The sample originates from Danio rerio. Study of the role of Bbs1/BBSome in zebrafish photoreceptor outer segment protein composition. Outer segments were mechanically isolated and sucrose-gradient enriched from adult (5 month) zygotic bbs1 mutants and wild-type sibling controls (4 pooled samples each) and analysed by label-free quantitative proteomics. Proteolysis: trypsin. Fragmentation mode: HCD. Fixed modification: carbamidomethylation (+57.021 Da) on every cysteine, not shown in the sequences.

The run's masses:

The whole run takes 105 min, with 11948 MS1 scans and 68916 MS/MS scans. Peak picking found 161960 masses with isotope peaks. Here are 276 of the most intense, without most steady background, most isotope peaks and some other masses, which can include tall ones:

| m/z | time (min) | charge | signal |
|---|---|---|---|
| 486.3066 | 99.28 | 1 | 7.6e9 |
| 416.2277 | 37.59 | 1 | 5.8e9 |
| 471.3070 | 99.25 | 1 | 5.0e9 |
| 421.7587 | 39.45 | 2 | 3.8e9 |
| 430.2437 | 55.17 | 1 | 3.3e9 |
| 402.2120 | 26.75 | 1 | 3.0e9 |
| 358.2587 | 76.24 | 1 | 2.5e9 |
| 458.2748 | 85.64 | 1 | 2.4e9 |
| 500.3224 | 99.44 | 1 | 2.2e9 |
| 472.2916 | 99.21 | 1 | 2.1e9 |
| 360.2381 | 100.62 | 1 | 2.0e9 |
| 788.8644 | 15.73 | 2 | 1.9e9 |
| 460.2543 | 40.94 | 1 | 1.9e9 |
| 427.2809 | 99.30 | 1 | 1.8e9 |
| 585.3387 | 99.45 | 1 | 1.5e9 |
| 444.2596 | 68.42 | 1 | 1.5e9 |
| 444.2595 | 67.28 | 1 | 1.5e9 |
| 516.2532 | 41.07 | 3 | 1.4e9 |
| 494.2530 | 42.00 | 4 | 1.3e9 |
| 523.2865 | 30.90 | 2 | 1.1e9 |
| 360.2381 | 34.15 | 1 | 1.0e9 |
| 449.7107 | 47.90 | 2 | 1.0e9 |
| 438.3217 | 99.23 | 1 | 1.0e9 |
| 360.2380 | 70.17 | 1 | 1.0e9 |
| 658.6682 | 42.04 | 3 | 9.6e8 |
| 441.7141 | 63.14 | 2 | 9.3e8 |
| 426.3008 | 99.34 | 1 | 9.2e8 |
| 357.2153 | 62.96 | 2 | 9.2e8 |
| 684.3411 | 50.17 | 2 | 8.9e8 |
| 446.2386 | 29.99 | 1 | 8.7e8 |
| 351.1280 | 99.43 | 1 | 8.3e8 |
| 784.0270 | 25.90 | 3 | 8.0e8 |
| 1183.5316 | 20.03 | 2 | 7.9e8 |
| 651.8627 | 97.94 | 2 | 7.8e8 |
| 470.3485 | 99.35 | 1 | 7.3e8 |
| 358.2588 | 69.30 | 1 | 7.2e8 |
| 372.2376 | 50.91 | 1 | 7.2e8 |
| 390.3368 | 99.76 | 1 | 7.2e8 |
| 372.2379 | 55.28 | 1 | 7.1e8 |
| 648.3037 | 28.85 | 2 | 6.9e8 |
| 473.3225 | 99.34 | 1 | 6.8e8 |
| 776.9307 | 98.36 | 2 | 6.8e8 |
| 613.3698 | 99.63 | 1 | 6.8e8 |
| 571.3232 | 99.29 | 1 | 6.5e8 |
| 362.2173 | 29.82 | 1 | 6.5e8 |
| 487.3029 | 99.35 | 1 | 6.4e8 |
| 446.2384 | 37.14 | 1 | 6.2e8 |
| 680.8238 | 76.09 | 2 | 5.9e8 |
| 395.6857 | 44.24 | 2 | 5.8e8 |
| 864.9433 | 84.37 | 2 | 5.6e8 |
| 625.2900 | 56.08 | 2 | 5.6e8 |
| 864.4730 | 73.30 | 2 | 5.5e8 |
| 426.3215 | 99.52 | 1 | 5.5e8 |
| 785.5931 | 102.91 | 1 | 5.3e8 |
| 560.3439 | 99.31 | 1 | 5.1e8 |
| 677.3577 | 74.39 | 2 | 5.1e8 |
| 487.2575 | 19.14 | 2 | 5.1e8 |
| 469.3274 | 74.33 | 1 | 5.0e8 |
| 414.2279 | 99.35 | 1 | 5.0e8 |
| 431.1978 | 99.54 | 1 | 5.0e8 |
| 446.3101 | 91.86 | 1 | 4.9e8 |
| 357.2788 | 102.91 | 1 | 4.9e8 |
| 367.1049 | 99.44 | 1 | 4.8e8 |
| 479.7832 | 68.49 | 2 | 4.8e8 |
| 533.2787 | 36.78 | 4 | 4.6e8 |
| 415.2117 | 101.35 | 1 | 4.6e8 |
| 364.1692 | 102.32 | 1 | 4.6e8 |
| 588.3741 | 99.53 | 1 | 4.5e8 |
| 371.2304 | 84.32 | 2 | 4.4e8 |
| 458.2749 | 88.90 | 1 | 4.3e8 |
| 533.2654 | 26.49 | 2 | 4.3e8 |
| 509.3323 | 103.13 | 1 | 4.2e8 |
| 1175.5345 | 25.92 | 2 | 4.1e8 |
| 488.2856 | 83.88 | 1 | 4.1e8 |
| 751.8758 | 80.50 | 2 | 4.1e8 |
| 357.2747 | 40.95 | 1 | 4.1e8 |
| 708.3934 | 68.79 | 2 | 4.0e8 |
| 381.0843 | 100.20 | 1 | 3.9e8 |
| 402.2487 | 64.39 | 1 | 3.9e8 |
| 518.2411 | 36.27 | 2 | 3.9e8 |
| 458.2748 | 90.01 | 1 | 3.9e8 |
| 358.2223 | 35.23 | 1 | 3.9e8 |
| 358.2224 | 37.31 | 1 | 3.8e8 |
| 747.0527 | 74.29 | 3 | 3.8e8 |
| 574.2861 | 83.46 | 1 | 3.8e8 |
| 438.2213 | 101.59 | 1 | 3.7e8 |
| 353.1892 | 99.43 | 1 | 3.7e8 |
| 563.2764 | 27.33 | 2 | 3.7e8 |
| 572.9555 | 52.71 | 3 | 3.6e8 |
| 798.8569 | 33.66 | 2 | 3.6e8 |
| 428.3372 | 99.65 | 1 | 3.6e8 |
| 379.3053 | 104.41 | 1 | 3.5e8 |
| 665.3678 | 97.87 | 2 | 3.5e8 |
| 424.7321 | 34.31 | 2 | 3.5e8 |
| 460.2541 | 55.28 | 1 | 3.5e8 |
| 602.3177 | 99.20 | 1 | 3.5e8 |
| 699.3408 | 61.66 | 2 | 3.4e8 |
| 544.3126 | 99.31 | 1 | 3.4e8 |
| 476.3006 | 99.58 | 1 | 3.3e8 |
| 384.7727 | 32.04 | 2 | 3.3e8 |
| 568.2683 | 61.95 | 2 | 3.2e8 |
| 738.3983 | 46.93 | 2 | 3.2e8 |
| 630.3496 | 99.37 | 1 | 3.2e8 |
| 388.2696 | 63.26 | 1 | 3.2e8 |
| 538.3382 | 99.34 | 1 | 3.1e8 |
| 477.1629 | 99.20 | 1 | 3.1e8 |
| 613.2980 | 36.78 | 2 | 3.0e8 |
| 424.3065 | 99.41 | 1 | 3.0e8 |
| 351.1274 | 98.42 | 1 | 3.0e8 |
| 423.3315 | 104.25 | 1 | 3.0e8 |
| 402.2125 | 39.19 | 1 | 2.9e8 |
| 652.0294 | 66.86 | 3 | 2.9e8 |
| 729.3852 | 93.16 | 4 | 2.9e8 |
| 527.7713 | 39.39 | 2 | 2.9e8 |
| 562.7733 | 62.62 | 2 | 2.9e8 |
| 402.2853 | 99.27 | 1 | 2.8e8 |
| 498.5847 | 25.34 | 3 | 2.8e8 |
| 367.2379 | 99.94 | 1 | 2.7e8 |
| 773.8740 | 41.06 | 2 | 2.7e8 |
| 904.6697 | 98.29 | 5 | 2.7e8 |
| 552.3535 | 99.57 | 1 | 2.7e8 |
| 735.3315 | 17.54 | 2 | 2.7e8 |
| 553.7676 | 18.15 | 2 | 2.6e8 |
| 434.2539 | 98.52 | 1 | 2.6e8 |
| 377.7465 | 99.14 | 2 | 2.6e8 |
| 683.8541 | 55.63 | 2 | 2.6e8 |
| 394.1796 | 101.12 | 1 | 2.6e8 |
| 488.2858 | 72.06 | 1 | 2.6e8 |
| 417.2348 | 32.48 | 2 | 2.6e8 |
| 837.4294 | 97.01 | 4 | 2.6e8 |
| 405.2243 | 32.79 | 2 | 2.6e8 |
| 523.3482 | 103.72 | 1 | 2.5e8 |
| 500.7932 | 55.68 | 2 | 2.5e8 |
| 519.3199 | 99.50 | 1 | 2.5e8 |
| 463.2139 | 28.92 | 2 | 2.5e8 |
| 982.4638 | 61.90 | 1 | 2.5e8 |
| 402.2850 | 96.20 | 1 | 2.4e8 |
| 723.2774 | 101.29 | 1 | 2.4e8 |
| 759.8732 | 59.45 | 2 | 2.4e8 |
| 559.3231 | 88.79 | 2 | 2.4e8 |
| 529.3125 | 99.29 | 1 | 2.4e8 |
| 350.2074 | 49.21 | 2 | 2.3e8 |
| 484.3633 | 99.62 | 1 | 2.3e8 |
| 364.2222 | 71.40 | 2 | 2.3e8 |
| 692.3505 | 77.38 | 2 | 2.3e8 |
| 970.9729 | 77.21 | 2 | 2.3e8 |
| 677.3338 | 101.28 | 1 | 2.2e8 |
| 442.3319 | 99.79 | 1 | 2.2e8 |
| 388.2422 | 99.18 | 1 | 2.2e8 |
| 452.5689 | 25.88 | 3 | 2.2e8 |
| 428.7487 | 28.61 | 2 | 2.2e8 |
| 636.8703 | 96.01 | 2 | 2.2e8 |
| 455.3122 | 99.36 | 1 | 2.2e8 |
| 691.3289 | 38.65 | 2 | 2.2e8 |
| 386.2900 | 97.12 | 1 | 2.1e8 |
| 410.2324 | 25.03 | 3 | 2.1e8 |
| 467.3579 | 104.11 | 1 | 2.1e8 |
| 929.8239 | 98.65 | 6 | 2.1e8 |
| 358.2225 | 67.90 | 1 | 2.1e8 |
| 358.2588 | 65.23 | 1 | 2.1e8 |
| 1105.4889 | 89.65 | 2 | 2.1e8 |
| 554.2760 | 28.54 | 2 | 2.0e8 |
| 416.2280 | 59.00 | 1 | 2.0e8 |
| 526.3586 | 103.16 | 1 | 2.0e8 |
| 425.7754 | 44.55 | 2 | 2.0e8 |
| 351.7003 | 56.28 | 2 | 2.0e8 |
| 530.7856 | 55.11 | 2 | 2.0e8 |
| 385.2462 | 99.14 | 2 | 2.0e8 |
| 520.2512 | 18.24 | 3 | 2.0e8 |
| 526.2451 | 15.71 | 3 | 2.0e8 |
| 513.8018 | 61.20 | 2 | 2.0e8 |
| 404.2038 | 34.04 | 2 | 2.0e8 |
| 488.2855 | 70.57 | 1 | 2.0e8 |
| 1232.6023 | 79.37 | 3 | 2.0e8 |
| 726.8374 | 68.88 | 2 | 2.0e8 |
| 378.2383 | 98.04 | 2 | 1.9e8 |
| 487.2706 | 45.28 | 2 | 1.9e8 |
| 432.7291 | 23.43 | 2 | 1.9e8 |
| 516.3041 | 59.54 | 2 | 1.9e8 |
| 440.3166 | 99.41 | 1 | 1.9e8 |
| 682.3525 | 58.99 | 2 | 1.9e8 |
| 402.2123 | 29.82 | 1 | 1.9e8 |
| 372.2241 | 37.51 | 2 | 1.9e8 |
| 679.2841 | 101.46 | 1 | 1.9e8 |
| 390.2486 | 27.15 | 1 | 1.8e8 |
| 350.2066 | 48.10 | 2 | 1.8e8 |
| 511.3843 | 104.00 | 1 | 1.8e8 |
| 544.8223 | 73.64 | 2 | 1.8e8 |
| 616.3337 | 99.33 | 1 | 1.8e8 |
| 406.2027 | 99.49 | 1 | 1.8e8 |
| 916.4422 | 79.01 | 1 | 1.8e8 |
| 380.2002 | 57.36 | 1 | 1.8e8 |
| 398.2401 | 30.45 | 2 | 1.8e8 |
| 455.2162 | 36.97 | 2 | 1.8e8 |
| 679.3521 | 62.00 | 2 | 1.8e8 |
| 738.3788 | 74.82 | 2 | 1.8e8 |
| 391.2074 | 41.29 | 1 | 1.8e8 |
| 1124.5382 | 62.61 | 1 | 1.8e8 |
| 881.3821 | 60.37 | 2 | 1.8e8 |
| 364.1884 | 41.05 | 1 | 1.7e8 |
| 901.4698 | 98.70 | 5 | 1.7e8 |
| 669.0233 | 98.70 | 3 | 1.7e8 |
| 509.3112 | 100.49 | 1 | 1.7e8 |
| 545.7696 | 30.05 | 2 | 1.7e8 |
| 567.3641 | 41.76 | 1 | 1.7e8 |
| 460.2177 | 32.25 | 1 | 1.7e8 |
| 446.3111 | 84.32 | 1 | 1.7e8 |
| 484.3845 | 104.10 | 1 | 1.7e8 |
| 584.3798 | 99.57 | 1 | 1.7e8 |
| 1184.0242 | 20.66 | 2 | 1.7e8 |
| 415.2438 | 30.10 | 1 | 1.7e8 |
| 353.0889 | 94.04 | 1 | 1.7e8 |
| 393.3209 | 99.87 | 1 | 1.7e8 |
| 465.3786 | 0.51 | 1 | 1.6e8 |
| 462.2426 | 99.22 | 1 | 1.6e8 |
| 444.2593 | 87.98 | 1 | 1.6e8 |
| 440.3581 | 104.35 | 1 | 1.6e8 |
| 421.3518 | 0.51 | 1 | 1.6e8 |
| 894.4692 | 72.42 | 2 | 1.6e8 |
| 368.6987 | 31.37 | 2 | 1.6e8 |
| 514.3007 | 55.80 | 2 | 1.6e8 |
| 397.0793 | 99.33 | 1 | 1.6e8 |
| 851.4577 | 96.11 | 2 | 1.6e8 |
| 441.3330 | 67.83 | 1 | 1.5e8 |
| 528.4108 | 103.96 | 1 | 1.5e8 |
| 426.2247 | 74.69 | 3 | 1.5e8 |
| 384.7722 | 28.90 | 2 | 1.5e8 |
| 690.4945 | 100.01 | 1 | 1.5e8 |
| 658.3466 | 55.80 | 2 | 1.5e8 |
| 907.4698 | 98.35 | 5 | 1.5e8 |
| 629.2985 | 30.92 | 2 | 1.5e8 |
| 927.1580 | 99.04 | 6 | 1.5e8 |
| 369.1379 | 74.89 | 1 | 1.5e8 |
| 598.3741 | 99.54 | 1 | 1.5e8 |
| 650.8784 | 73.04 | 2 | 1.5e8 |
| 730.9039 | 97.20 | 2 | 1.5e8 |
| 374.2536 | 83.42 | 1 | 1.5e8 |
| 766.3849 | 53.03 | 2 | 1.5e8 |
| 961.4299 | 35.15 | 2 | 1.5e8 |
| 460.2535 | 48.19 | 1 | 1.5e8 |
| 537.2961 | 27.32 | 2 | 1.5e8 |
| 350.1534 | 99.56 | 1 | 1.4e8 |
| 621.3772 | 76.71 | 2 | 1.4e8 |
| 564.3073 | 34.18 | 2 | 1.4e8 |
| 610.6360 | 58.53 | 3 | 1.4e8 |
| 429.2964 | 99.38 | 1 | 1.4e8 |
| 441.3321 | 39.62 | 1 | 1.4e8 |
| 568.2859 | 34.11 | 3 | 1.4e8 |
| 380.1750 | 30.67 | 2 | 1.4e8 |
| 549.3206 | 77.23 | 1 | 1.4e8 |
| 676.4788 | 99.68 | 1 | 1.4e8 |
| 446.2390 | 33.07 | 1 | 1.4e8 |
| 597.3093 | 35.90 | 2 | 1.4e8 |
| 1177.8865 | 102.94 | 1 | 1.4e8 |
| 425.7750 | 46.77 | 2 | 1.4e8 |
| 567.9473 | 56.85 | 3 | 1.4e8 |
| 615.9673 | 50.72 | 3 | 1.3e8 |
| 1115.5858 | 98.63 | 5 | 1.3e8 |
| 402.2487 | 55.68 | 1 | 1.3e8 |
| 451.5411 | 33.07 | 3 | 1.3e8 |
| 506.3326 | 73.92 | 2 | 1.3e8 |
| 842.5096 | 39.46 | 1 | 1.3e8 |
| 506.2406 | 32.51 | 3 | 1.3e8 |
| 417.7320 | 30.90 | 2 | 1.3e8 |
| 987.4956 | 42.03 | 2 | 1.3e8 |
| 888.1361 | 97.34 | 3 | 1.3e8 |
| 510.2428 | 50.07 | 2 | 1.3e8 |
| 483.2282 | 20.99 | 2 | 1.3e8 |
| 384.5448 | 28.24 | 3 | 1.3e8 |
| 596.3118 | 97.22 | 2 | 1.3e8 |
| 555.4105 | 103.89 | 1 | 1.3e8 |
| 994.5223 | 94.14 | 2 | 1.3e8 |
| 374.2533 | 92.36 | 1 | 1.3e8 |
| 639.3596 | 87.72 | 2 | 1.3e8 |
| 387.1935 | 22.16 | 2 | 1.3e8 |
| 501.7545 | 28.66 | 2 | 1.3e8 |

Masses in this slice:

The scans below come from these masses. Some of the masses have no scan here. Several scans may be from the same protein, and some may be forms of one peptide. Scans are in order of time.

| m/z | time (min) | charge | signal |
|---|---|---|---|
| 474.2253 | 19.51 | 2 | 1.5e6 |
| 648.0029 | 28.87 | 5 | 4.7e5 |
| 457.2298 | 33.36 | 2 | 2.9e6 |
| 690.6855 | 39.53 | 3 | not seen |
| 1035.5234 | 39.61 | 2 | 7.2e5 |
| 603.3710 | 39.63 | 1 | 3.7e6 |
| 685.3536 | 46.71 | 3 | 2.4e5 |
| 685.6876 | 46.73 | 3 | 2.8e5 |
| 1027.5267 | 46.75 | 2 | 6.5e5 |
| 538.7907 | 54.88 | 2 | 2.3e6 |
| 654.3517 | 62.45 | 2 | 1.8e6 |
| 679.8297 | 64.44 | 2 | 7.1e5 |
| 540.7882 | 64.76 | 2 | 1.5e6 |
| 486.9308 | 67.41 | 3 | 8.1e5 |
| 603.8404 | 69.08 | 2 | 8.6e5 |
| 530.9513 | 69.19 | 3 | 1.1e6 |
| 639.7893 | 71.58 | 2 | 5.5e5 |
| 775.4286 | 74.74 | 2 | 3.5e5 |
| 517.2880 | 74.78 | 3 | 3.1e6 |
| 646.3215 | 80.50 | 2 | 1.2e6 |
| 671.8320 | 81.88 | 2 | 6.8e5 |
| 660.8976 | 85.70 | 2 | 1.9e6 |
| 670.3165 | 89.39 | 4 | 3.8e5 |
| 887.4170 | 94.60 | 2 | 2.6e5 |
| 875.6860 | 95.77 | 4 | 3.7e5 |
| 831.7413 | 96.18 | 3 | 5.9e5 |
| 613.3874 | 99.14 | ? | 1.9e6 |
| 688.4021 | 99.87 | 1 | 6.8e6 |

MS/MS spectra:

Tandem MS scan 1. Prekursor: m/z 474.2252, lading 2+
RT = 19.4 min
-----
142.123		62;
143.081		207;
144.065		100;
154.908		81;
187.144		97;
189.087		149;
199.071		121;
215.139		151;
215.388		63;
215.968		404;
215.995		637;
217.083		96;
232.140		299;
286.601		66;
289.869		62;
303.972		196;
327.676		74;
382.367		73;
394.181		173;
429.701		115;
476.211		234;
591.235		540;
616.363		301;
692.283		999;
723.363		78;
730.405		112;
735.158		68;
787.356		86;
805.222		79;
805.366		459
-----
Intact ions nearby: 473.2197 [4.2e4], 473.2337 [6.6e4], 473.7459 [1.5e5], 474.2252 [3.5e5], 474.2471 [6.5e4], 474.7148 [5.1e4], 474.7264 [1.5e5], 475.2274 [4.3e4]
Candidates:
* AALTDEDGR (firm)
Ion assignments:
-----
142.123		62 "?";
143.081		207 "b2";
144.065		100 "?";
154.908		81 "?";
187.144		97 "int(LT-CO)";
189.087		149 "int(TD-CO)";
199.071		121 "int(TD-H2O)";
215.139		151 "int(LT)";
215.388		63 "?";
215.968		404 "?";
215.995		637 "?";
217.083		96 "int(TD)";
232.140		299 "y2";
286.601		66 "?";
289.869		62 "?";
303.972		196 "?";
327.676		74 "?";
382.367		73 "?";
394.181		173 "y7-H2O++";
429.701		115 "y8-H2O++";
476.211		234 "y4";
591.235		540 "y5";
616.363		301 "?";
692.283		999 "y6";
723.363		78 "?";
730.405		112 "?";
735.158		68 "?";
787.356		86 "y7-H2O";
805.222		79 "?";
805.366		459 "y7"
-----

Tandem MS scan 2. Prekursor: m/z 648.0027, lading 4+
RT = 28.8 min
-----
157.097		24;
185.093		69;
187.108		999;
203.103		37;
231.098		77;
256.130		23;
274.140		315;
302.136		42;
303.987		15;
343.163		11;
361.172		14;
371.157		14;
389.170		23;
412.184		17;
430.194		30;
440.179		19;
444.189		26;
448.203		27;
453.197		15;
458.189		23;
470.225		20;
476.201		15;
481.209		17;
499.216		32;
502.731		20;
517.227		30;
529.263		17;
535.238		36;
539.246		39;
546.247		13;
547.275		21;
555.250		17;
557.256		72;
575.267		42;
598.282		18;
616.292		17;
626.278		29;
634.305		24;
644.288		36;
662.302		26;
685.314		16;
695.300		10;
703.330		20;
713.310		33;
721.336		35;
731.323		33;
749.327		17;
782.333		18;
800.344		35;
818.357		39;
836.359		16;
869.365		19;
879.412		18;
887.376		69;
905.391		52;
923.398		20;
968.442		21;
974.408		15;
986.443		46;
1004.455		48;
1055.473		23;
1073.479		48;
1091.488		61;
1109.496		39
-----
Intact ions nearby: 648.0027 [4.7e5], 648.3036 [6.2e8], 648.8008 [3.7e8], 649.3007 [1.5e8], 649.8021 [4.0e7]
Candidates: no reliable match
A peptide near this m/z would explain some peaks: TEASSVSSSSVSPA, 2+, precursor 648.30. Ions: 187.108 [y2]; 231.098 [b2]; 274.140 [y3]; 302.136 [b3]; 389.170 [b4]; 476.201 [b5]; 547.275 [y6]; 575.267 [b6]; 634.305 [y7]; 662.302 [b7]; 721.336 [y8]; 749.327 [b8]; 836.359 [b9]; 923.398 [b10]; 1109.496 [b12]

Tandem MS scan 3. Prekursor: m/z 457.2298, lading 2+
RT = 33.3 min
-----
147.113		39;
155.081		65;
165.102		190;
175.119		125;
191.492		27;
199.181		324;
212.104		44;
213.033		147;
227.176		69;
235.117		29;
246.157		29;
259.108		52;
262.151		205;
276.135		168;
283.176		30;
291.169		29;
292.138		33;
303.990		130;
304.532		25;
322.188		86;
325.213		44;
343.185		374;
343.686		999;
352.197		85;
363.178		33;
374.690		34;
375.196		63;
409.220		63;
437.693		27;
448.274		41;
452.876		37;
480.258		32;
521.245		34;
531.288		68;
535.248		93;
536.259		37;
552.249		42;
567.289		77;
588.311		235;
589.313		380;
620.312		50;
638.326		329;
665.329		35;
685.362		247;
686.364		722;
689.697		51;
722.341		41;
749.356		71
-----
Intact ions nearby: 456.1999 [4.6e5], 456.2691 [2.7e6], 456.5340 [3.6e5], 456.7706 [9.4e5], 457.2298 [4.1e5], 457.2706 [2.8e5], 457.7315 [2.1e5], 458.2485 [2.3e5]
Candidates:
* FQASAGPHV (good)
Ion assignments:
-----
147.113		39 "?";
155.081		65 "?";
165.102		190 "?";
175.119		125 "?";
191.492		27 "?";
199.181		324 "?";
212.104		44 "?";
213.033		147 "?";
227.176		69 "?";
235.117		29 "?";
246.157		29 "?";
259.108		52 "b2-NH3";
262.151		205 "?";
276.135		168 "b2";
283.176		30 "?";
291.169		29 "?";
292.138		33 "?";
303.990		130 "?";
304.532		25 "?";
322.188		86 "?";
325.213		44 "?";
343.185		374 "?";
343.686		999 "?";
352.197		85 "y3";
363.178		33 "?";
374.690		34 "y8-H2O++";
375.196		63 "?";
409.220		63 "y4";
437.693		27 "?";
448.274		41 "?";
452.876		37 "?";
480.258		32 "y5";
521.245		34 "?";
531.288		68 "?";
535.248		93 "?";
536.259		37 "?";
552.249		42 "?";
567.289		77 "y6";
588.311		235 "?";
589.313		380 "?";
620.312		50 "y7-H2O";
638.326		329 "y7";
665.329		35 "?";
685.362		247 "?";
686.364		722 "?";
689.697		51 "?";
722.341		41 "?";
749.356		71 "y8-NH3"
-----

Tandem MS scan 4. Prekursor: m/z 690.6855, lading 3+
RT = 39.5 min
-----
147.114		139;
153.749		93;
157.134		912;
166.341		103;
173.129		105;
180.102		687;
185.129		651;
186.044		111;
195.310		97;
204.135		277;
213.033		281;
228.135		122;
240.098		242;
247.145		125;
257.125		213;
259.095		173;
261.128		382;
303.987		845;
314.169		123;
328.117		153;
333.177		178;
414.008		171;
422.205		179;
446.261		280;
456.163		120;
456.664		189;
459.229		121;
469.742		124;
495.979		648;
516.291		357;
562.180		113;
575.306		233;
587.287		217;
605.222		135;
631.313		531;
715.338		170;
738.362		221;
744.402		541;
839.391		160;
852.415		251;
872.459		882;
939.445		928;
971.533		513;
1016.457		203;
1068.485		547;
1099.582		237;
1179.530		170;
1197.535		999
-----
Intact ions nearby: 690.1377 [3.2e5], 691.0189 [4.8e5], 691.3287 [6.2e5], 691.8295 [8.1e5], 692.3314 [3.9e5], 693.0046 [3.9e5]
Candidates:
* IM(+15.99)PTQQQQQVQLDAQAAR (firm)
Ion assignments:
-----
147.114		139 "?";
153.749		93 "?";
157.134		912 "?";
166.341		103 "?";
173.129		105 "?";
180.102		687 "?";
185.129		651 "?";
186.044		111 "?";
195.310		97 "?";
204.135		277 "?";
213.033		281 "?";
228.135		122 "?";
240.098		242 "?";
247.145		125 "?";
257.125		213 "?";
259.095		173 "?";
261.128		382 "b2";
303.987		845 "?";
314.169		123 "?";
328.117		153 "?";
333.177		178 "?";
414.008		171 "?";
422.205		179 "?";
446.261		280 "?";
456.163		120 "?";
456.664		189 "?";
459.229		121 "b4";
469.742		124 "?";
495.979		648 "?";
516.291		357 "y5";
562.180		113 "?";
575.306		233 "?";
587.287		217 "b5";
605.222		135 "?";
631.313		531 "y6";
715.338		170 "?";
738.362		221 "?";
744.402		541 "y7";
839.391		160 "?";
852.415		251 "?";
872.459		882 "y8";
939.445		928 "?";
971.533		513 "y9";
1016.457		203 "?";
1068.485		547 "?";
1099.582		237 "y10";
1179.530		170 "?";
1197.535		999 "?"
-----
Likely co-fragmented peptide: ALEESNYELEGK, 2+, precursor 691.33. Ions: 147.114 [y1]; 185.129 [b2]; 204.135 [y2]; 314.169 [b3]; 333.177 [y3]; 446.261 [y4]; 575.306 [y5]; 852.415 [y7]; 939.445 [y8]; 1068.485 [y9]; 1197.535 [y10]

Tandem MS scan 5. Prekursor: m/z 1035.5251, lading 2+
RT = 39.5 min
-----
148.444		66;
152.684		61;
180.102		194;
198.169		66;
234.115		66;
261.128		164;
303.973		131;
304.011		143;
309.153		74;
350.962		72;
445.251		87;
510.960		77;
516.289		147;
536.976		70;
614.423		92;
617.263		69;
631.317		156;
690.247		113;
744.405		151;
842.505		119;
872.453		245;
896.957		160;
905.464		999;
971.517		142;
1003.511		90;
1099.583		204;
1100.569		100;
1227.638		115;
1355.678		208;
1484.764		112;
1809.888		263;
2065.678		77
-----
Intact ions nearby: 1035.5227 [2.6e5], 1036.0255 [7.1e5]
Same neutral mass as scan 4, at another charge and at about the same time. Shared peaks include that scan's b2, y5, y6, y7, y8, y9 and y10.
Candidates:
* IM(+15.99)PTQQQQQVQLDAQAAR (firm)
Ion assignments:
-----
148.444		66 "?";
152.684		61 "?";
180.102		194 "?";
198.169		66 "?";
234.115		66 "?";
261.128		164 "b2";
303.973		131 "?";
304.011		143 "?";
309.153		74 "?";
350.962		72 "?";
445.251		87 "y4";
510.960		77 "?";
516.289		147 "y5";
536.976		70 "?";
614.423		92 "?";
617.263		69 "?";
631.317		156 "y6";
690.247		113 "?";
744.405		151 "y7";
842.505		119 "?";
872.453		245 "y8";
896.957		160 "y16-NH3++";
905.464		999 "y16++";
971.517		142 "y9";
1003.511		90 "?";
1099.583		204 "y10";
1100.569		100 "?";
1227.638		115 "y11";
1355.678		208 "y12";
1484.764		112 "?";
1809.888		263 "y16";
2065.678		77 "?"
-----

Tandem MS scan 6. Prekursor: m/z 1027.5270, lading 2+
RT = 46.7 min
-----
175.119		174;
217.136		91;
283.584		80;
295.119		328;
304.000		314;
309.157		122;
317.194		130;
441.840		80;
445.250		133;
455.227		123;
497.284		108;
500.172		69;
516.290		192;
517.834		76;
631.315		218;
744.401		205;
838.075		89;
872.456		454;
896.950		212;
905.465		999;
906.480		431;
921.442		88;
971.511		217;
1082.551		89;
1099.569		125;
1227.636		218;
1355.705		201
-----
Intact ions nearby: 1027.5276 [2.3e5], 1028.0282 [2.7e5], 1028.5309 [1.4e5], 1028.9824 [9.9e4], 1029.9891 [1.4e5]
Against scan 4, the neutral mass is about 16.00 Da lighter. Shared peaks include that scan's y5, y6, y7 and y8.
Candidates:
* IMPTQQQQQVQLDAQAAR (firm)
Ion assignments:
-----
175.119		174 "y1";
217.136		91 "a2";
283.584		80 "?";
295.119		328 "?";
304.000		314 "?";
309.157		122 "?";
317.194		130 "y3";
441.840		80 "?";
445.250		133 "y4";
455.227		123 "int(PTQQ)";
497.284		108 "?";
500.172		69 "?";
516.290		192 "y5";
517.834		76 "?";
631.315		218 "y6";
744.401		205 "y7";
838.075		89 "?";
872.456		454 "y8";
896.950		212 "y16-NH3++";
905.465		999 "y16++";
906.480		431 "?";
921.442		88 "?";
971.511		217 "?";
1082.551		89 "y10-NH3";
1099.569		125 "?";
1227.636		218 "y11";
1355.705		201 "y12"
-----

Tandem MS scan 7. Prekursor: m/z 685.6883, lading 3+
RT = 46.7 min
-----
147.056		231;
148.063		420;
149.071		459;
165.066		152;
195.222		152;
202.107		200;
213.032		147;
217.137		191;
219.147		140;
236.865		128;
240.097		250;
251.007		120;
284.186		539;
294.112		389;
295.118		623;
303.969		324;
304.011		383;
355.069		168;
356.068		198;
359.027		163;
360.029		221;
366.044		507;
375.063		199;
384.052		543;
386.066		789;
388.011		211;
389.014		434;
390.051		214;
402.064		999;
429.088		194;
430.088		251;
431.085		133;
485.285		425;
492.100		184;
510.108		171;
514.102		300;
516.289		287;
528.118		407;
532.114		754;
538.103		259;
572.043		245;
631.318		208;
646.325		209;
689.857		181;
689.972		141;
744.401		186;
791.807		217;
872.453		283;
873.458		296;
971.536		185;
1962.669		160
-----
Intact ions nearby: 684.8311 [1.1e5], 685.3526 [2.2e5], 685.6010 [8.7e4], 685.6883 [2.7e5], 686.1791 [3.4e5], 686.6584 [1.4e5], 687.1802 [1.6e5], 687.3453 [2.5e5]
Candidates:
* IMPTQQQQQVQLDAQAAR at M+1 (good)
Ion assignments:
-----
147.056		231 "?";
148.063		420 "?";
149.071		459 "?";
165.066		152 "?";
195.222		152 "?";
202.107		200 "?";
213.032		147 "?";
217.137		191 "a2";
219.147		140 "?";
236.865		128 "?";
240.097		250 "?";
251.007		120 "?";
284.186		539 "?";
294.112		389 "?";
295.118		623 "?";
303.969		324 "?";
304.011		383 "?";
355.069		168 "?";
356.068		198 "?";
359.027		163 "?";
360.029		221 "?";
366.044		507 "?";
375.063		199 "?";
384.052		543 "?";
386.066		789 "?";
388.011		211 "?";
389.014		434 "?";
390.051		214 "?";
402.064		999 "?";
429.088		194 "?";
430.088		251 "?";
431.085		133 "?";
485.285		425 "?";
492.100		184 "?";
510.108		171 "?";
514.102		300 "?";
516.289		287 "y5";
528.118		407 "?";
532.114		754 "?";
538.103		259 "?";
572.043		245 "?";
631.318		208 "y6";
646.325		209 "?";
689.857		181 "?";
689.972		141 "?";
744.401		186 "y7";
791.807		217 "?";
872.453		283 "y8";
873.458		296 "y8 iso1";
971.536		185 "y9";
1962.669		160 "?"
-----

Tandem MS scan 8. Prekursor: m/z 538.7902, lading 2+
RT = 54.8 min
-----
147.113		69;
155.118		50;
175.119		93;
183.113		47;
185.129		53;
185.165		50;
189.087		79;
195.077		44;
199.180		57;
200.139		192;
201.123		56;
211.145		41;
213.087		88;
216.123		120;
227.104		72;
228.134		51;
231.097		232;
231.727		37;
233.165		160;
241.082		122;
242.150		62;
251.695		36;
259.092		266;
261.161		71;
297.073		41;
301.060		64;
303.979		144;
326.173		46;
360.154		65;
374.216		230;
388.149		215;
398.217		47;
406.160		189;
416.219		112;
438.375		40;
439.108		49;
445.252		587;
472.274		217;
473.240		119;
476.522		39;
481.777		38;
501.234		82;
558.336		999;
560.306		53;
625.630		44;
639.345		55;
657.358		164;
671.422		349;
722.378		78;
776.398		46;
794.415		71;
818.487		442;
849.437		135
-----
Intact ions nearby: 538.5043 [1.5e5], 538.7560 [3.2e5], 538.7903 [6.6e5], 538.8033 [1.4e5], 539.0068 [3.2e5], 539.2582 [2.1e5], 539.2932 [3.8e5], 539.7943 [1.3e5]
Candidates:
* EEFIIAAQR (firm)
Ion assignments:
-----
147.113		69 "?";
155.118		50 "?";
175.119		93 "y1";
183.113		47 "?";
185.129		53 "int(IA)";
185.165		50 "?";
189.087		79 "?";
195.077		44 "?";
199.180		57 "?";
200.139		192 "?";
201.123		56 "?";
211.145		41 "?";
213.087		88 "?";
216.123		120 "?";
227.104		72 "?";
228.134		51 "?";
231.097		232 "a2";
231.727		37 "?";
233.165		160 "int(FI-CO)";
241.082		122 "b2-H2O";
242.150		62 "?";
251.695		36 "?";
259.092		266 "b2";
261.161		71 "int(FI)";
297.073		41 "?";
301.060		64 "?";
303.979		144 "?";
326.173		46 "?";
360.154		65 "?";
374.216		230 "y3";
388.149		215 "b3-H2O";
398.217		47 "?";
406.160		189 "b3";
416.219		112 "?";
438.375		40 "?";
439.108		49 "?";
445.252		587 "y4";
472.274		217 "?";
473.240		119 "?";
476.522		39 "?";
481.777		38 "?";
501.234		82 "b4-H2O";
558.336		999 "y5";
560.306		53 "?";
625.630		44 "?";
639.345		55 "?";
657.358		164 "?";
671.422		349 "y6";
722.378		78 "?";
776.398		46 "?";
794.415		71 "?";
818.487		442 "y7";
849.437		135 "?"
-----

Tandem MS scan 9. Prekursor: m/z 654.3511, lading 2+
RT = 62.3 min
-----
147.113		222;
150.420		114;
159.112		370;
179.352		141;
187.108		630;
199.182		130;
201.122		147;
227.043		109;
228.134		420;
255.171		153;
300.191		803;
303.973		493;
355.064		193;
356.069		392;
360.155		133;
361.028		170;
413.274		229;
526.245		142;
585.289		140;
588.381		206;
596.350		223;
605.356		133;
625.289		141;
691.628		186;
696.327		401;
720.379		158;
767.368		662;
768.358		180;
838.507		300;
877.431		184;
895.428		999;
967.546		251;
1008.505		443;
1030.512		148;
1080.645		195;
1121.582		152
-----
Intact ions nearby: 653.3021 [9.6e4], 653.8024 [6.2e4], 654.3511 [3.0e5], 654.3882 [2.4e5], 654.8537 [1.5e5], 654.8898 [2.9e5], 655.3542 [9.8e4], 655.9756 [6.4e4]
Candidates:
* SVLIQAAESAYR (firm)
Ion assignments:
-----
147.113		222 "?";
150.420		114 "?";
159.112		370 "a2";
179.352		141 "?";
187.108		630 "b2";
199.182		130 "?";
201.122		147 "?";
227.043		109 "?";
228.134		420 "?";
255.171		153 "?";
300.191		803 "b3";
303.973		493 "?";
355.064		193 "?";
356.069		392 "?";
360.155		133 "?";
361.028		170 "?";
413.274		229 "b4";
526.245		142 "?";
585.289		140 "?";
588.381		206 "?";
596.350		223 "?";
605.356		133 "?";
625.289		141 "y5";
691.628		186 "?";
696.327		401 "y6";
720.379		158 "?";
767.368		662 "y7";
768.358		180 "?";
838.507		300 "?";
877.431		184 "y8-H2O";
895.428		999 "y8";
967.546		251 "?";
1008.505		443 "y9";
1030.512		148 "?";
1080.645		195 "?";
1121.582		152 "y10"
-----

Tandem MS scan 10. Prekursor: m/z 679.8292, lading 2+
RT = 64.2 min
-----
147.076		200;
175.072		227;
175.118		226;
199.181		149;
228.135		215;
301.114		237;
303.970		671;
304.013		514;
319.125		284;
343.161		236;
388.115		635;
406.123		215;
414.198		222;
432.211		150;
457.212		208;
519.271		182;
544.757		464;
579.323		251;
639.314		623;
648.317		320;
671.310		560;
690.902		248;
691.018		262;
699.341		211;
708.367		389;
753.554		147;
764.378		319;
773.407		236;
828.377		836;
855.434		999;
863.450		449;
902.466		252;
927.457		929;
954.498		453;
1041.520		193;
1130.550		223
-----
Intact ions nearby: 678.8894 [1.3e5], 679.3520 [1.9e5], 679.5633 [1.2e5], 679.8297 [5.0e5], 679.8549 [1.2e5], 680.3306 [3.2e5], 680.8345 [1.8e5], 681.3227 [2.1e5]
Candidates:
* SSGSLVEELM(+15.99)YK (firm)
Ion assignments:
-----
147.076		200 "a2";
175.072		227 "b2";
175.118		226 "?";
199.181		149 "?";
228.135		215 "?";
301.114		237 "b4-H2O";
303.970		671 "?";
304.013		514 "?";
319.125		284 "b4";
343.161		236 "?";
388.115		635 "?";
406.123		215 "?";
414.198		222 "b5-H2O";
432.211		150 "b5";
457.212		208 "y3";
519.271		182 "?";
544.757		464 "?";
579.323		251 "?";
639.314		623 "?";
648.317		320 "?";
671.310		560 "precursor-NH3++";
690.902		248 "?";
691.018		262 "?";
699.341		211 "y5";
708.367		389 "?";
753.554		147 "?";
764.378		319 "?";
773.407		236 "?";
828.377		836 "y6";
855.434		999 "?";
863.450		449 "y7-CH4SO";
902.466		252 "?";
927.457		929 "y7";
954.498		453 "?";
1041.520		193 "?";
1130.550		223 "?"
-----

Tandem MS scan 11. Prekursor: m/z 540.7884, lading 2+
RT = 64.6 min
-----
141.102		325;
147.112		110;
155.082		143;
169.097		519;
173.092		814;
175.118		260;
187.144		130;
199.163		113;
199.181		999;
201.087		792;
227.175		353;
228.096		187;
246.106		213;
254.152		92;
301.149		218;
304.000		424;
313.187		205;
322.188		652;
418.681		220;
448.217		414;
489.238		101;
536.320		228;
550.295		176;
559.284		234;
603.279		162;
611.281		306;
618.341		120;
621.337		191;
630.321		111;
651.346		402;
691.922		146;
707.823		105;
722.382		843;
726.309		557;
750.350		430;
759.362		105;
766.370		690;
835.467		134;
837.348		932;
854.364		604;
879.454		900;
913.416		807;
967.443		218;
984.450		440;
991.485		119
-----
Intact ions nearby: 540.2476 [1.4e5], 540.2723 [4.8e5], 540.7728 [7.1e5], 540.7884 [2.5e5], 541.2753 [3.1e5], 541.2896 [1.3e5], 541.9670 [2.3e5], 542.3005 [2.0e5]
Candidates:
* SGTITALDFR (firm)
Ion assignments:
-----
141.102		325 "?";
147.112		110 "?";
155.082		143 "?";
169.097		519 "?";
173.092		814 "?";
175.118		260 "y1";
187.144		130 "?";
199.163		113 "?";
199.181		999 "?";
201.087		792 "?";
227.175		353 "?";
228.096		187 "b3-H2O";
246.106		213 "b3";
254.152		92 "?";
301.149		218 "?";
304.000		424 "?";
313.187		205 "?";
322.188		652 "y2";
418.681		220 "?";
448.217		414 "?";
489.238		101 "?";
536.320		228 "?";
550.295		176 "y4";
559.284		234 "?";
603.279		162 "?";
611.281		306 "?";
618.341		120 "?";
621.337		191 "y5";
630.321		111 "?";
651.346		402 "?";
691.922		146 "?";
707.823		105 "?";
722.382		843 "y6";
726.309		557 "?";
750.350		430 "?";
759.362		105 "?";
766.370		690 "?";
835.467		134 "y7";
837.348		932 "?";
854.364		604 "?";
879.454		900 "?";
913.416		807 "?";
967.443		218 "?";
984.450		440 "?";
991.485		119 "?"
-----
Likely co-fragmented peptide: RSLSDAEELADLATK, 3+, precursor 540.28. Ions: 147.112 [y1]; 559.284 [b5]; 618.341 [y6]; 630.321 [b6]; 759.362 [b7]

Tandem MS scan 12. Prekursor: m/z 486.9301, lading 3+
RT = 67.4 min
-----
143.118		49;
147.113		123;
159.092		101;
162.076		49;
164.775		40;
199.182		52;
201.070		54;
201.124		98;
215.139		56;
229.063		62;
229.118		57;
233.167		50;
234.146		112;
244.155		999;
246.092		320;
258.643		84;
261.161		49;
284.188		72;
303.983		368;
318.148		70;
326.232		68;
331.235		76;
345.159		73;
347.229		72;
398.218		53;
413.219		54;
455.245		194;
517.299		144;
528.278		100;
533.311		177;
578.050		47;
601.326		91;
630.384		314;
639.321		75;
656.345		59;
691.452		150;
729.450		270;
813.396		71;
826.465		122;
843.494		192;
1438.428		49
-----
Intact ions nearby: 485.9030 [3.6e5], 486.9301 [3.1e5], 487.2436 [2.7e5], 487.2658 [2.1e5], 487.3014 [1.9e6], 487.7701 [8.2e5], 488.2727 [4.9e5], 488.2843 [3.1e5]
Candidates:
* FLHAQTDIWLSK (firm)
Ion assignments:
-----
143.118		49 "?";
147.113		123 "y1";
159.092		101 "immonium W";
162.076		49 "?";
164.775		40 "?";
199.182		52 "?";
201.070		54 "?";
201.124		98 "?";
215.139		56 "?";
229.063		62 "?";
229.118		57 "?";
233.167		50 "a2";
234.146		112 "y2";
244.155		999 "?";
246.092		320 "?";
258.643		84 "y4-NH3++";
261.161		49 "b2";
284.188		72 "?";
303.983		368 "?";
318.148		70 "?";
326.232		68 "?";
331.235		76 "?";
345.159		73 "?";
347.229		72 "y3";
398.218		53 "b3";
413.219		54 "?";
455.245		194 "?";
517.299		144 "?";
528.278		100 "?";
533.311		177 "y4";
578.050		47 "?";
601.326		91 "?";
630.384		314 "?";
639.321		75 "?";
656.345		59 "?";
691.452		150 "?";
729.450		270 "?";
813.396		71 "b7";
826.465		122 "?";
843.494		192 "?";
1438.428		49 "?"
-----
Likely co-fragmented peptide: MNVLADALK, 2+, precursor 487.77. Ions: 246.092 [b2]; 331.235 [y3]; 345.159 [b3]; 517.299 [y5]; 630.384 [y6]; 729.450 [y7]; 843.494 [y8]

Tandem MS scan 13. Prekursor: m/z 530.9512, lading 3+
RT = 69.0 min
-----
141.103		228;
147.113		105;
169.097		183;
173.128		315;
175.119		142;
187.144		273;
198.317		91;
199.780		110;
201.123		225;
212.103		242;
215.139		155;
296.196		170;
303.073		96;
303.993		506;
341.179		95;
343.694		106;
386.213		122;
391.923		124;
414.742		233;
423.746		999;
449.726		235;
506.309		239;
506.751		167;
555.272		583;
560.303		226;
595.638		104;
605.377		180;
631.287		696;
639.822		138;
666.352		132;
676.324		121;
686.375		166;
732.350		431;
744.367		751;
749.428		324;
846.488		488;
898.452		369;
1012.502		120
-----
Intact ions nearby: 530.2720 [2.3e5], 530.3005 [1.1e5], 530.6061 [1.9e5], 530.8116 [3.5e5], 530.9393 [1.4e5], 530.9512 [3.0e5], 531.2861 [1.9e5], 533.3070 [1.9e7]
Candidates:
* ISLPAPNPDHIGGFR (good)
Ion assignments:
-----
141.103		228 "?";
147.113		105 "?";
169.097		183 "?";
173.128		315 "a2";
175.119		142 "y1";
187.144		273 "?";
198.317		91 "?";
199.780		110 "?";
201.123		225 "b2";
212.103		242 "?";
215.139		155 "?";
296.196		170 "b3-H2O";
303.073		96 "?";
303.993		506 "?";
341.179		95 "?";
343.694		106 "y6++";
386.213		122 "?";
391.923		124 "?";
414.742		233 "?";
423.746		999 "?";
449.726		235 "y8++";
506.309		239 "?";
506.751		167 "y9++";
555.272		583 "y10++";
560.303		226 "?";
595.638		104 "?";
605.377		180 "?";
631.287		696 "?";
639.822		138 "?";
666.352		132 "?";
676.324		121 "?";
686.375		166 "y6";
732.350		431 "?";
744.367		751 "?";
749.428		324 "?";
846.488		488 "?";
898.452		369 "y8";
1012.502		120 "y9"
-----
Likely co-fragmented peptide: RLDMDLLGDGVEQK, 3+, precursor 530.27. Ions: 147.113 [y1]; 560.303 [y5]; 631.287 [b5]; 732.350 [y7]; 744.367 [b6]

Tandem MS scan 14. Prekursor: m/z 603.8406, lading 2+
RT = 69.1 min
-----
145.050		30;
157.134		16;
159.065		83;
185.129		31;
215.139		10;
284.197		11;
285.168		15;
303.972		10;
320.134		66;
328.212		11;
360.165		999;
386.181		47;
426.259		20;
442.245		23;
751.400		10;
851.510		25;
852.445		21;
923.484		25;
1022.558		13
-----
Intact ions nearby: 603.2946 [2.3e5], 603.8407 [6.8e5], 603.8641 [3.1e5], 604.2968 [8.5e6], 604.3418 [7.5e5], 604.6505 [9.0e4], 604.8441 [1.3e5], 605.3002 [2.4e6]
Candidates:
* LAVATFAGIESK (good)
Ion assignments:
-----
145.050		30 "?";
157.134		16 "a2";
159.065		83 "?";
185.129		31 "b2";
215.139		10 "?";
284.197		11 "b3";
285.168		15 "?";
303.972		10 "?";
320.134		66 "?";
328.212		11 "?";
360.165		999 "?";
386.181		47 "?";
426.259		20 "?";
442.245		23 "?";
751.400		10 "y7";
851.510		25 "?";
852.445		21 "y8";
923.484		25 "y9";
1022.558		13 "y10"
-----

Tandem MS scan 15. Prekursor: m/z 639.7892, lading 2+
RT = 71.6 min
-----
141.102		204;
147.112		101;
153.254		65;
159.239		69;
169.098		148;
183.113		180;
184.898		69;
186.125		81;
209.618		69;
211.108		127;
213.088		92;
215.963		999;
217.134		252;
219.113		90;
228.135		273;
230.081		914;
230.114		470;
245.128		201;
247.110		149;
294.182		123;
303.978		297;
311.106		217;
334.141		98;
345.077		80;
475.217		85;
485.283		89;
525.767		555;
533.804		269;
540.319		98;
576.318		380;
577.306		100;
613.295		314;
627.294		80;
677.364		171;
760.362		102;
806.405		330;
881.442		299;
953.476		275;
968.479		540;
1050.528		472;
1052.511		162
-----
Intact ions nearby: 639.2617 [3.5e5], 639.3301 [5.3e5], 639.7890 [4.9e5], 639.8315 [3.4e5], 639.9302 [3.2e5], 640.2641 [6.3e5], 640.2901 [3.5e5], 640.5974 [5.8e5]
Candidates:
* YM(+15.99)SPEDFVFK (good)
Ion assignments:
-----
141.102		204 "?";
147.112		101 "y1";
153.254		65 "?";
159.239		69 "?";
169.098		148 "?";
183.113		180 "?";
184.898		69 "?";
186.125		81 "?";
209.618		69 "?";
211.108		127 "?";
213.088		92 "?";
215.963		999 "?";
217.134		252 "?";
219.113		90 "?";
228.135		273 "?";
230.081		914 "?";
230.114		470 "?";
245.128		201 "?";
247.110		149 "b2-CH4SO";
294.182		123 "y2";
303.978		297 "?";
311.106		217 "b2";
334.141		98 "b3-CH4SO";
345.077		80 "?";
475.217		85 "?";
485.283		89 "?";
525.767		555 "?";
533.804		269 "?";
540.319		98 "y4";
576.318		380 "?";
577.306		100 "?";
613.295		314 "?";
627.294		80 "?";
677.364		171 "?";
760.362		102 "?";
806.405		330 "?";
881.442		299 "y7";
953.476		275 "?";
968.479		540 "y8";
1050.528		472 "?";
1052.511		162 "?"
-----

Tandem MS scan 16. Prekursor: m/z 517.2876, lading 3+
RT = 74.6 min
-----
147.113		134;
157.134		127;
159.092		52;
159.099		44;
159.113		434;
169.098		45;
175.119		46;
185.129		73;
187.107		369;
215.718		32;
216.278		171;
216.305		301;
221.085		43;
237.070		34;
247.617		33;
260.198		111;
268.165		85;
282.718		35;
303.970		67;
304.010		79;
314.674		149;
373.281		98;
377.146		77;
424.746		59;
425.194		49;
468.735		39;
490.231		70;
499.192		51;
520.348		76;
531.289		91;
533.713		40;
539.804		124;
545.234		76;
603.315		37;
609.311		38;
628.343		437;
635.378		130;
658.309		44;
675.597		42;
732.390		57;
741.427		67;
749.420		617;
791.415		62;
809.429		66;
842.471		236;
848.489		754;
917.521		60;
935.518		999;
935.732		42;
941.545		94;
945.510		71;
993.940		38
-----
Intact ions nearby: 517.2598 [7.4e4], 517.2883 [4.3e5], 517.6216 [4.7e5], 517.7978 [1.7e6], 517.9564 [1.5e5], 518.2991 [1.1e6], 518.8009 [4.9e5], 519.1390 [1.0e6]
Candidates:
* IAWTHVTIPENLR (firm)
Ion assignments:
-----
147.113		134 "?";
157.134		127 "a2";
159.092		52 "immonium W";
159.099		44 "?";
159.113		434 "?";
169.098		45 "?";
175.119		46 "y1";
185.129		73 "b2";
187.107		369 "?";
215.718		32 "?";
216.278		171 "?";
216.305		301 "?";
221.085		43 "?";
237.070		34 "?";
247.617		33 "?";
260.198		111 "?";
268.165		85 "?";
282.718		35 "?";
303.970		67 "?";
304.010		79 "?";
314.674		149 "y5++";
373.281		98 "?";
377.146		77 "?";
424.746		59 "?";
425.194		49 "int(WTH)";
468.735		39 "?";
490.231		70 "?";
499.192		51 "?";
520.348		76 "?";
531.289		91 "y4";
533.713		40 "?";
539.804		124 "y9++";
545.234		76 "?";
603.315		37 "?";
609.311		38 "b5";
628.343		437 "y5";
635.378		130 "?";
658.309		44 "?";
675.597		42 "?";
732.390		57 "?";
741.427		67 "y6";
749.420		617 "?";
791.415		62 "b7-H2O";
809.429		66 "b7";
842.471		236 "y7";
848.489		754 "?";
917.521		60 "?";
935.518		999 "?";
935.732		42 "?";
941.545		94 "y8";
945.510		71 "?";
993.940		38 "?"
-----

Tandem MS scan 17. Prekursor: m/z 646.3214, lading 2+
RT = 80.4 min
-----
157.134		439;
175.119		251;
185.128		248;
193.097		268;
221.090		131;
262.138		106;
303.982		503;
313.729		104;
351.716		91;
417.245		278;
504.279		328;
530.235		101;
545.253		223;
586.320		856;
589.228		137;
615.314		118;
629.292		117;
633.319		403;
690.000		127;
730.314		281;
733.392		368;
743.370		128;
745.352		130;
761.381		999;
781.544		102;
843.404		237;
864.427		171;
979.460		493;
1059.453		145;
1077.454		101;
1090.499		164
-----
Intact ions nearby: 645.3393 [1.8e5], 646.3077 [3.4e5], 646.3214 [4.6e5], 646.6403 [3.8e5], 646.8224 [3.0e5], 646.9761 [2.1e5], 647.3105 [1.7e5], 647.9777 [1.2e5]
Candidates:
* ALQDMFPNLDK (firm)
Ion assignments:
-----
157.134		439 "a2";
175.119		251 "?";
185.128		248 "b2";
193.097		268 "?";
221.090		131 "?";
262.138		106 "y2";
303.982		503 "?";
313.729		104 "?";
351.716		91 "?";
417.245		278 "?";
504.279		328 "?";
530.235		101 "?";
545.253		223 "y9-H2O++";
586.320		856 "y5";
589.228		137 "?";
615.314		118 "?";
629.292		117 "?";
633.319		403 "?";
690.000		127 "?";
730.314		281 "?";
733.392		368 "y6";
743.370		128 "?";
745.352		130 "?";
761.381		999 "?";
781.544		102 "?";
843.404		237 "?";
864.427		171 "y7";
979.460		493 "y8";
1059.453		145 "?";
1077.454		101 "?";
1090.499		164 "y9-NH3"
-----

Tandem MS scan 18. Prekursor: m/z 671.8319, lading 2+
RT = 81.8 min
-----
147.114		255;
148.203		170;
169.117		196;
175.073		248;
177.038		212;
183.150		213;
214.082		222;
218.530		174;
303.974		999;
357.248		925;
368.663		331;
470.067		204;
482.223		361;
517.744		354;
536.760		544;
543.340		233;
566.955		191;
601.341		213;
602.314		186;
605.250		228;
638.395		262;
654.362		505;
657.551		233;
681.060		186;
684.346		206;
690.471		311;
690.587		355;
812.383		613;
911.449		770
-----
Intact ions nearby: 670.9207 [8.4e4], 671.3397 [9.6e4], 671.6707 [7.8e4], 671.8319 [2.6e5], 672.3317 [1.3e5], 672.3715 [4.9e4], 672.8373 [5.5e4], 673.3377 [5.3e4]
Relative to scan 10, the neutral mass is about 15.99 Da lighter. Shared peaks include that scan's b2. Shifted by that mass: scan 10's y6 to 812.383, y7 to 911.449.
Candidates:
* SSGSLVEELMYK (good)
Ion assignments:
-----
147.114		255 "y1";
148.203		170 "?";
169.117		196 "?";
175.073		248 "b2";
177.038		212 "?";
183.150		213 "?";
214.082		222 "b3-H2O";
218.530		174 "?";
303.974		999 "?";
357.248		925 "?";
368.663		331 "?";
470.067		204 "?";
482.223		361 "?";
517.744		354 "?";
536.760		544 "?";
543.340		233 "?";
566.955		191 "?";
601.341		213 "?";
602.314		186 "?";
605.250		228 "?";
638.395		262 "?";
654.362		505 "?";
657.551		233 "?";
681.060		186 "?";
684.346		206 "?";
690.471		311 "?";
690.587		355 "?";
812.383		613 "y6";
911.449		770 "y7"
-----

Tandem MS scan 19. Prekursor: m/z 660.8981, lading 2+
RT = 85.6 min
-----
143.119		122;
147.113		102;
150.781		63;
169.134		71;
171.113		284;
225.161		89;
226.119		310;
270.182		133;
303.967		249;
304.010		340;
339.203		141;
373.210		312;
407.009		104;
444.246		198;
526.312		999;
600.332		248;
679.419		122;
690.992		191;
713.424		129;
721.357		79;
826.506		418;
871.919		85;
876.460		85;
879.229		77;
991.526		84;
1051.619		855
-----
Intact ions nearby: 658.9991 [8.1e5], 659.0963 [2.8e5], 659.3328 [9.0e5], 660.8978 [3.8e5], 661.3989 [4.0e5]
Candidates:
* GLVPQLLGVAPEK (firm)
Ion assignments:
-----
143.119		122 "a2";
147.113		102 "y1";
150.781		63 "?";
169.134		71 "?";
171.113		284 "b2";
225.161		89 "?";
226.119		310 "int(PQ)";
270.182		133 "b3";
303.967		249 "?";
304.010		340 "?";
339.203		141 "int(PQL)";
373.210		312 "y3";
407.009		104 "?";
444.246		198 "y4";
526.312		999 "y10++";
600.332		248 "y6";
679.419		122 "?";
690.992		191 "?";
713.424		129 "y7";
721.357		79 "?";
826.506		418 "y8";
871.919		85 "?";
876.460		85 "?";
879.229		77 "?";
991.526		84 "?";
1051.619		855 "y10"
-----

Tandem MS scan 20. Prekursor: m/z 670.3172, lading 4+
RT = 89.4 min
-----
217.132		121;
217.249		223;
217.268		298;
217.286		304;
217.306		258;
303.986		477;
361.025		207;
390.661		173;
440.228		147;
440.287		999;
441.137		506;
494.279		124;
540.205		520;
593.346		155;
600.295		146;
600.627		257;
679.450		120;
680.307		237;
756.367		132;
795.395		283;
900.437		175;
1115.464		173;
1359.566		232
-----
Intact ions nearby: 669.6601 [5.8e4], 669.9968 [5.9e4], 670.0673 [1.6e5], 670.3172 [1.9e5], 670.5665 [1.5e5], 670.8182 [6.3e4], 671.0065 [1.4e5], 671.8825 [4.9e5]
Candidates: no peptide assigned

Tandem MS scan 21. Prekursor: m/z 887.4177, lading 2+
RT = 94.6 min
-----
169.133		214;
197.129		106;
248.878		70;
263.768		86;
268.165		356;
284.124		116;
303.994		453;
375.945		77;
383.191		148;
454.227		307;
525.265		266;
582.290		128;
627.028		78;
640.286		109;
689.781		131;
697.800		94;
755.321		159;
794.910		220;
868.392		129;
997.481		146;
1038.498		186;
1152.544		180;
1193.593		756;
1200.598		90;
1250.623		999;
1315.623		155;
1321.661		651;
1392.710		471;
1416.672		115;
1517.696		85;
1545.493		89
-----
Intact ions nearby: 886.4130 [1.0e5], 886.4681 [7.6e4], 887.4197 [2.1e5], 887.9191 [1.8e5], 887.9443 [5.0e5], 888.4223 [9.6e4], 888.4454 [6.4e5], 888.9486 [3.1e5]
Candidates:
* AGQTTYNGLIDCFWK (firm)
Ion assignments:
-----
169.133		214 "?";
197.129		106 "?";
248.878		70 "?";
263.768		86 "?";
268.165		356 "?";
284.124		116 "?";
303.994		453 "?";
375.945		77 "?";
383.191		148 "?";
454.227		307 "?";
525.265		266 "?";
582.290		128 "?";
627.028		78 "?";
640.286		109 "y4";
689.781		131 "?";
697.800		94 "?";
755.321		159 "y5";
794.910		220 "?";
868.392		129 "y6";
997.481		146 "?";
1038.498		186 "y8";
1152.544		180 "y9";
1193.593		756 "?";
1200.598		90 "?";
1250.623		999 "?";
1315.623		155 "y10";
1321.661		651 "?";
1392.710		471 "?";
1416.672		115 "y11";
1517.696		85 "y12";
1545.493		89 "?"
-----
Likely co-fragmented peptide: ADPVAAGPVSEMFNTIR, 2+, precursor 887.94. Ions: 284.124 [b3]; 383.191 [b4]; 454.227 [b5]; 525.265 [b6]; 1193.593 [y10]

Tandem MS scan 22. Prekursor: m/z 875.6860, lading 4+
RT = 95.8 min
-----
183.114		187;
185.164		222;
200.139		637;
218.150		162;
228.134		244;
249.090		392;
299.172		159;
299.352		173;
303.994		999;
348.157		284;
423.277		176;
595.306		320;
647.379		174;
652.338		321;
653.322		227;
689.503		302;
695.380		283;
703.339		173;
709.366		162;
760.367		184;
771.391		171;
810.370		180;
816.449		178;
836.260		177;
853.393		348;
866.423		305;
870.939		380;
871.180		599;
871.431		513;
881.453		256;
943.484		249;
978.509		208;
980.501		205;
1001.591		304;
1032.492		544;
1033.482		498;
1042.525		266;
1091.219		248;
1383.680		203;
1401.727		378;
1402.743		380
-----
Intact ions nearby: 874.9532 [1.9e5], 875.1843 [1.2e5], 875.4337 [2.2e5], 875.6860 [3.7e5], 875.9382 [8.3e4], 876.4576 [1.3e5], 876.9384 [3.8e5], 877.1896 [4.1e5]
Candidates:
* QVFTQTTIHQHIPFNWNSEFVQLHFGADR at M+2 (good)
Ion assignments:
-----
183.114		187 "?";
185.164		222 "?";
200.139		637 "a2";
218.150		162 "?";
228.134		244 "b2";
249.090		392 "?";
299.172		159 "?";
299.352		173 "?";
303.994		999 "?";
348.157		284 "?";
423.277		176 "?";
595.306		320 "y10++";
647.379		174 "?";
652.338		321 "b11-H2O++";
653.322		227 "?";
689.503		302 "?";
695.380		283 "?";
703.339		173 "y12++";
709.366		162 "b12-NH3++";
760.367		184 "y13++";
771.391		171 "?";
810.370		180 "?";
816.449		178 "?";
836.260		177 "?";
853.393		348 "y14++";
866.423		305 "?";
870.939		380 "precursor-NH3++++";
871.180		599 "?";
871.431		513 "?";
881.453		256 "?";
943.484		249 "y8";
978.509		208 "?";
980.501		205 "?";
1001.591		304 "?";
1032.492		544 "y17++";
1033.482		498 "?";
1042.525		266 "y9";
1091.219		248 "?";
1383.680		203 "?";
1401.727		378 "?";
1402.743		380 "?"
-----

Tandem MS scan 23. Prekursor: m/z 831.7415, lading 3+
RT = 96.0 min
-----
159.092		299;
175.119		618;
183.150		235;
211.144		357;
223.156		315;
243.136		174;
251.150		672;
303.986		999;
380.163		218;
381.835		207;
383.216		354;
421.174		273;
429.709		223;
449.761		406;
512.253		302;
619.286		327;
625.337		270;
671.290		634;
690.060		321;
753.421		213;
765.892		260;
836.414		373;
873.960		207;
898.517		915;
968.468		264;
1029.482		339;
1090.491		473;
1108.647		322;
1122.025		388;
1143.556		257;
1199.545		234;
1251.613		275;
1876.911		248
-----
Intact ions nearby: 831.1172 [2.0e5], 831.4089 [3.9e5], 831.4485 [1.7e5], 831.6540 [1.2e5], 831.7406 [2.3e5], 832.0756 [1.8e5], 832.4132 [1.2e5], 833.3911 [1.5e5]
Candidates:
* HLNYGEFTQFLLEM(+15.99)QLEHAR at M+1 (good)
Ion assignments:
-----
159.092		299 "?";
175.119		618 "y1";
183.150		235 "?";
211.144		357 "?";
223.156		315 "a2";
243.136		174 "?";
251.150		672 "b2";
303.986		999 "?";
380.163		218 "?";
381.835		207 "?";
383.216		354 "y3";
421.174		273 "?";
429.709		223 "?";
449.761		406 "?";
512.253		302 "y4";
619.286		327 "b10++";
625.337		270 "y5";
671.290		634 "?";
690.060		321 "?";
753.421		213 "?";
765.892		260 "y12++";
836.414		373 "?";
873.960		207 "?";
898.517		915 "?";
968.468		264 "?";
1029.482		339 "y8";
1090.491		473 "b9";
1108.647		322 "?";
1122.025		388 "?";
1143.556		257 "?";
1199.545		234 "?";
1251.613		275 "?";
1876.911		248 "?"
-----

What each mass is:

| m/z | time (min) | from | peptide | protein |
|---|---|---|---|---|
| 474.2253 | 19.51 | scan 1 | AALTDEDGR | slc25a13 |
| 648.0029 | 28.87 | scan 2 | unlabelled | - |
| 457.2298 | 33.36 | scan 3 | FQASAGPHV | slc25a13 |
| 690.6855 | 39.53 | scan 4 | IM(+15.99)PTQQQQQVQLDAQAAR | tollip |
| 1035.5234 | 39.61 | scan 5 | IM(+15.99)PTQQQQQVQLDAQAAR | tollip |
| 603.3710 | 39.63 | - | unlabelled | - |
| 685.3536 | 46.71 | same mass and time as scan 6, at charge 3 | IMPTQQQQQVQLDAQAAR | tollip |
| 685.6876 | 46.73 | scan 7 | IMPTQQQQQVQLDAQAAR at M+1 | tollip |
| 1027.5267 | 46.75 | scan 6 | IMPTQQQQQVQLDAQAAR | tollip |
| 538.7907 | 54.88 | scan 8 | EEFIIAAQR | slc25a13 |
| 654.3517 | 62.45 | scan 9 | SVLIQAAESAYR | slc25a13 |
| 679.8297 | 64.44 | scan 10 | SSGSLVEELM(+15.99)YK | slc25a13 |
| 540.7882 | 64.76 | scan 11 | SGTITALDFR | slc25a13 |
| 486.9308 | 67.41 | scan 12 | FLHAQTDIWLSK | slc25a13 |
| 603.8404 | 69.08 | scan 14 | LAVATFAGIESK | slc25a13 |
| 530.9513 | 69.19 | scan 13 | ISLPAPNPDHIGGFR | slc25a13 |
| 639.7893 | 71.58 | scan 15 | YM(+15.99)SPEDFVFK | slc25a13 |
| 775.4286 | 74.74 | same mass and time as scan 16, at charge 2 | IAWTHVTIPENLR | tollip |
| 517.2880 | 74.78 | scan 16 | IAWTHVTIPENLR | tollip |
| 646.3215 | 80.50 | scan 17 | ALQDMFPNLDK | tollip |
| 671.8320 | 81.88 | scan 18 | SSGSLVEELMYK | slc25a13 |
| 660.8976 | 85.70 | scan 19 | GLVPQLLGVAPEK | slc25a13 |
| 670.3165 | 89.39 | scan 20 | unlabelled | - |
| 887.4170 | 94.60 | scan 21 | AGQTTYNGLIDCFWK | slc25a13 |
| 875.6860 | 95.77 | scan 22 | QVFTQTTIHQHIPFNWNSEFVQLHFGADR at M+2 | slc25a13 |
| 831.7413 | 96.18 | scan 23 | HLNYGEFTQFLLEM(+15.99)QLEHAR at M+1 | slc25a13 |
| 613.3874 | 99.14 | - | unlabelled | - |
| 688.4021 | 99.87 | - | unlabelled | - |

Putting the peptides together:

- Scans 1, 3, 8, 9, 10, 11, 12, 13, 14, 15, 18, 19, 21, 22 and 23: 14 peptides of Electrogenic aspartate/glutamate antiporter SLC25A13, mitochondrial isoform X1 (slc25a13, A0AC58I1A9). These scans cover residues 32-53, 112-140, 143-162, 173-182, 250-258, 318-329, 359-370, 391-403, 507-515, 552-566, 625-651 and 659-667 of its 667 residues.
- Scans 4, 5, 6, 7, 16 and 17: 3 peptides of Toll-interacting protein (tollip, Q7ZV43). These scans cover residues 24-41, 131-143 and 238-248 of its 276 residues.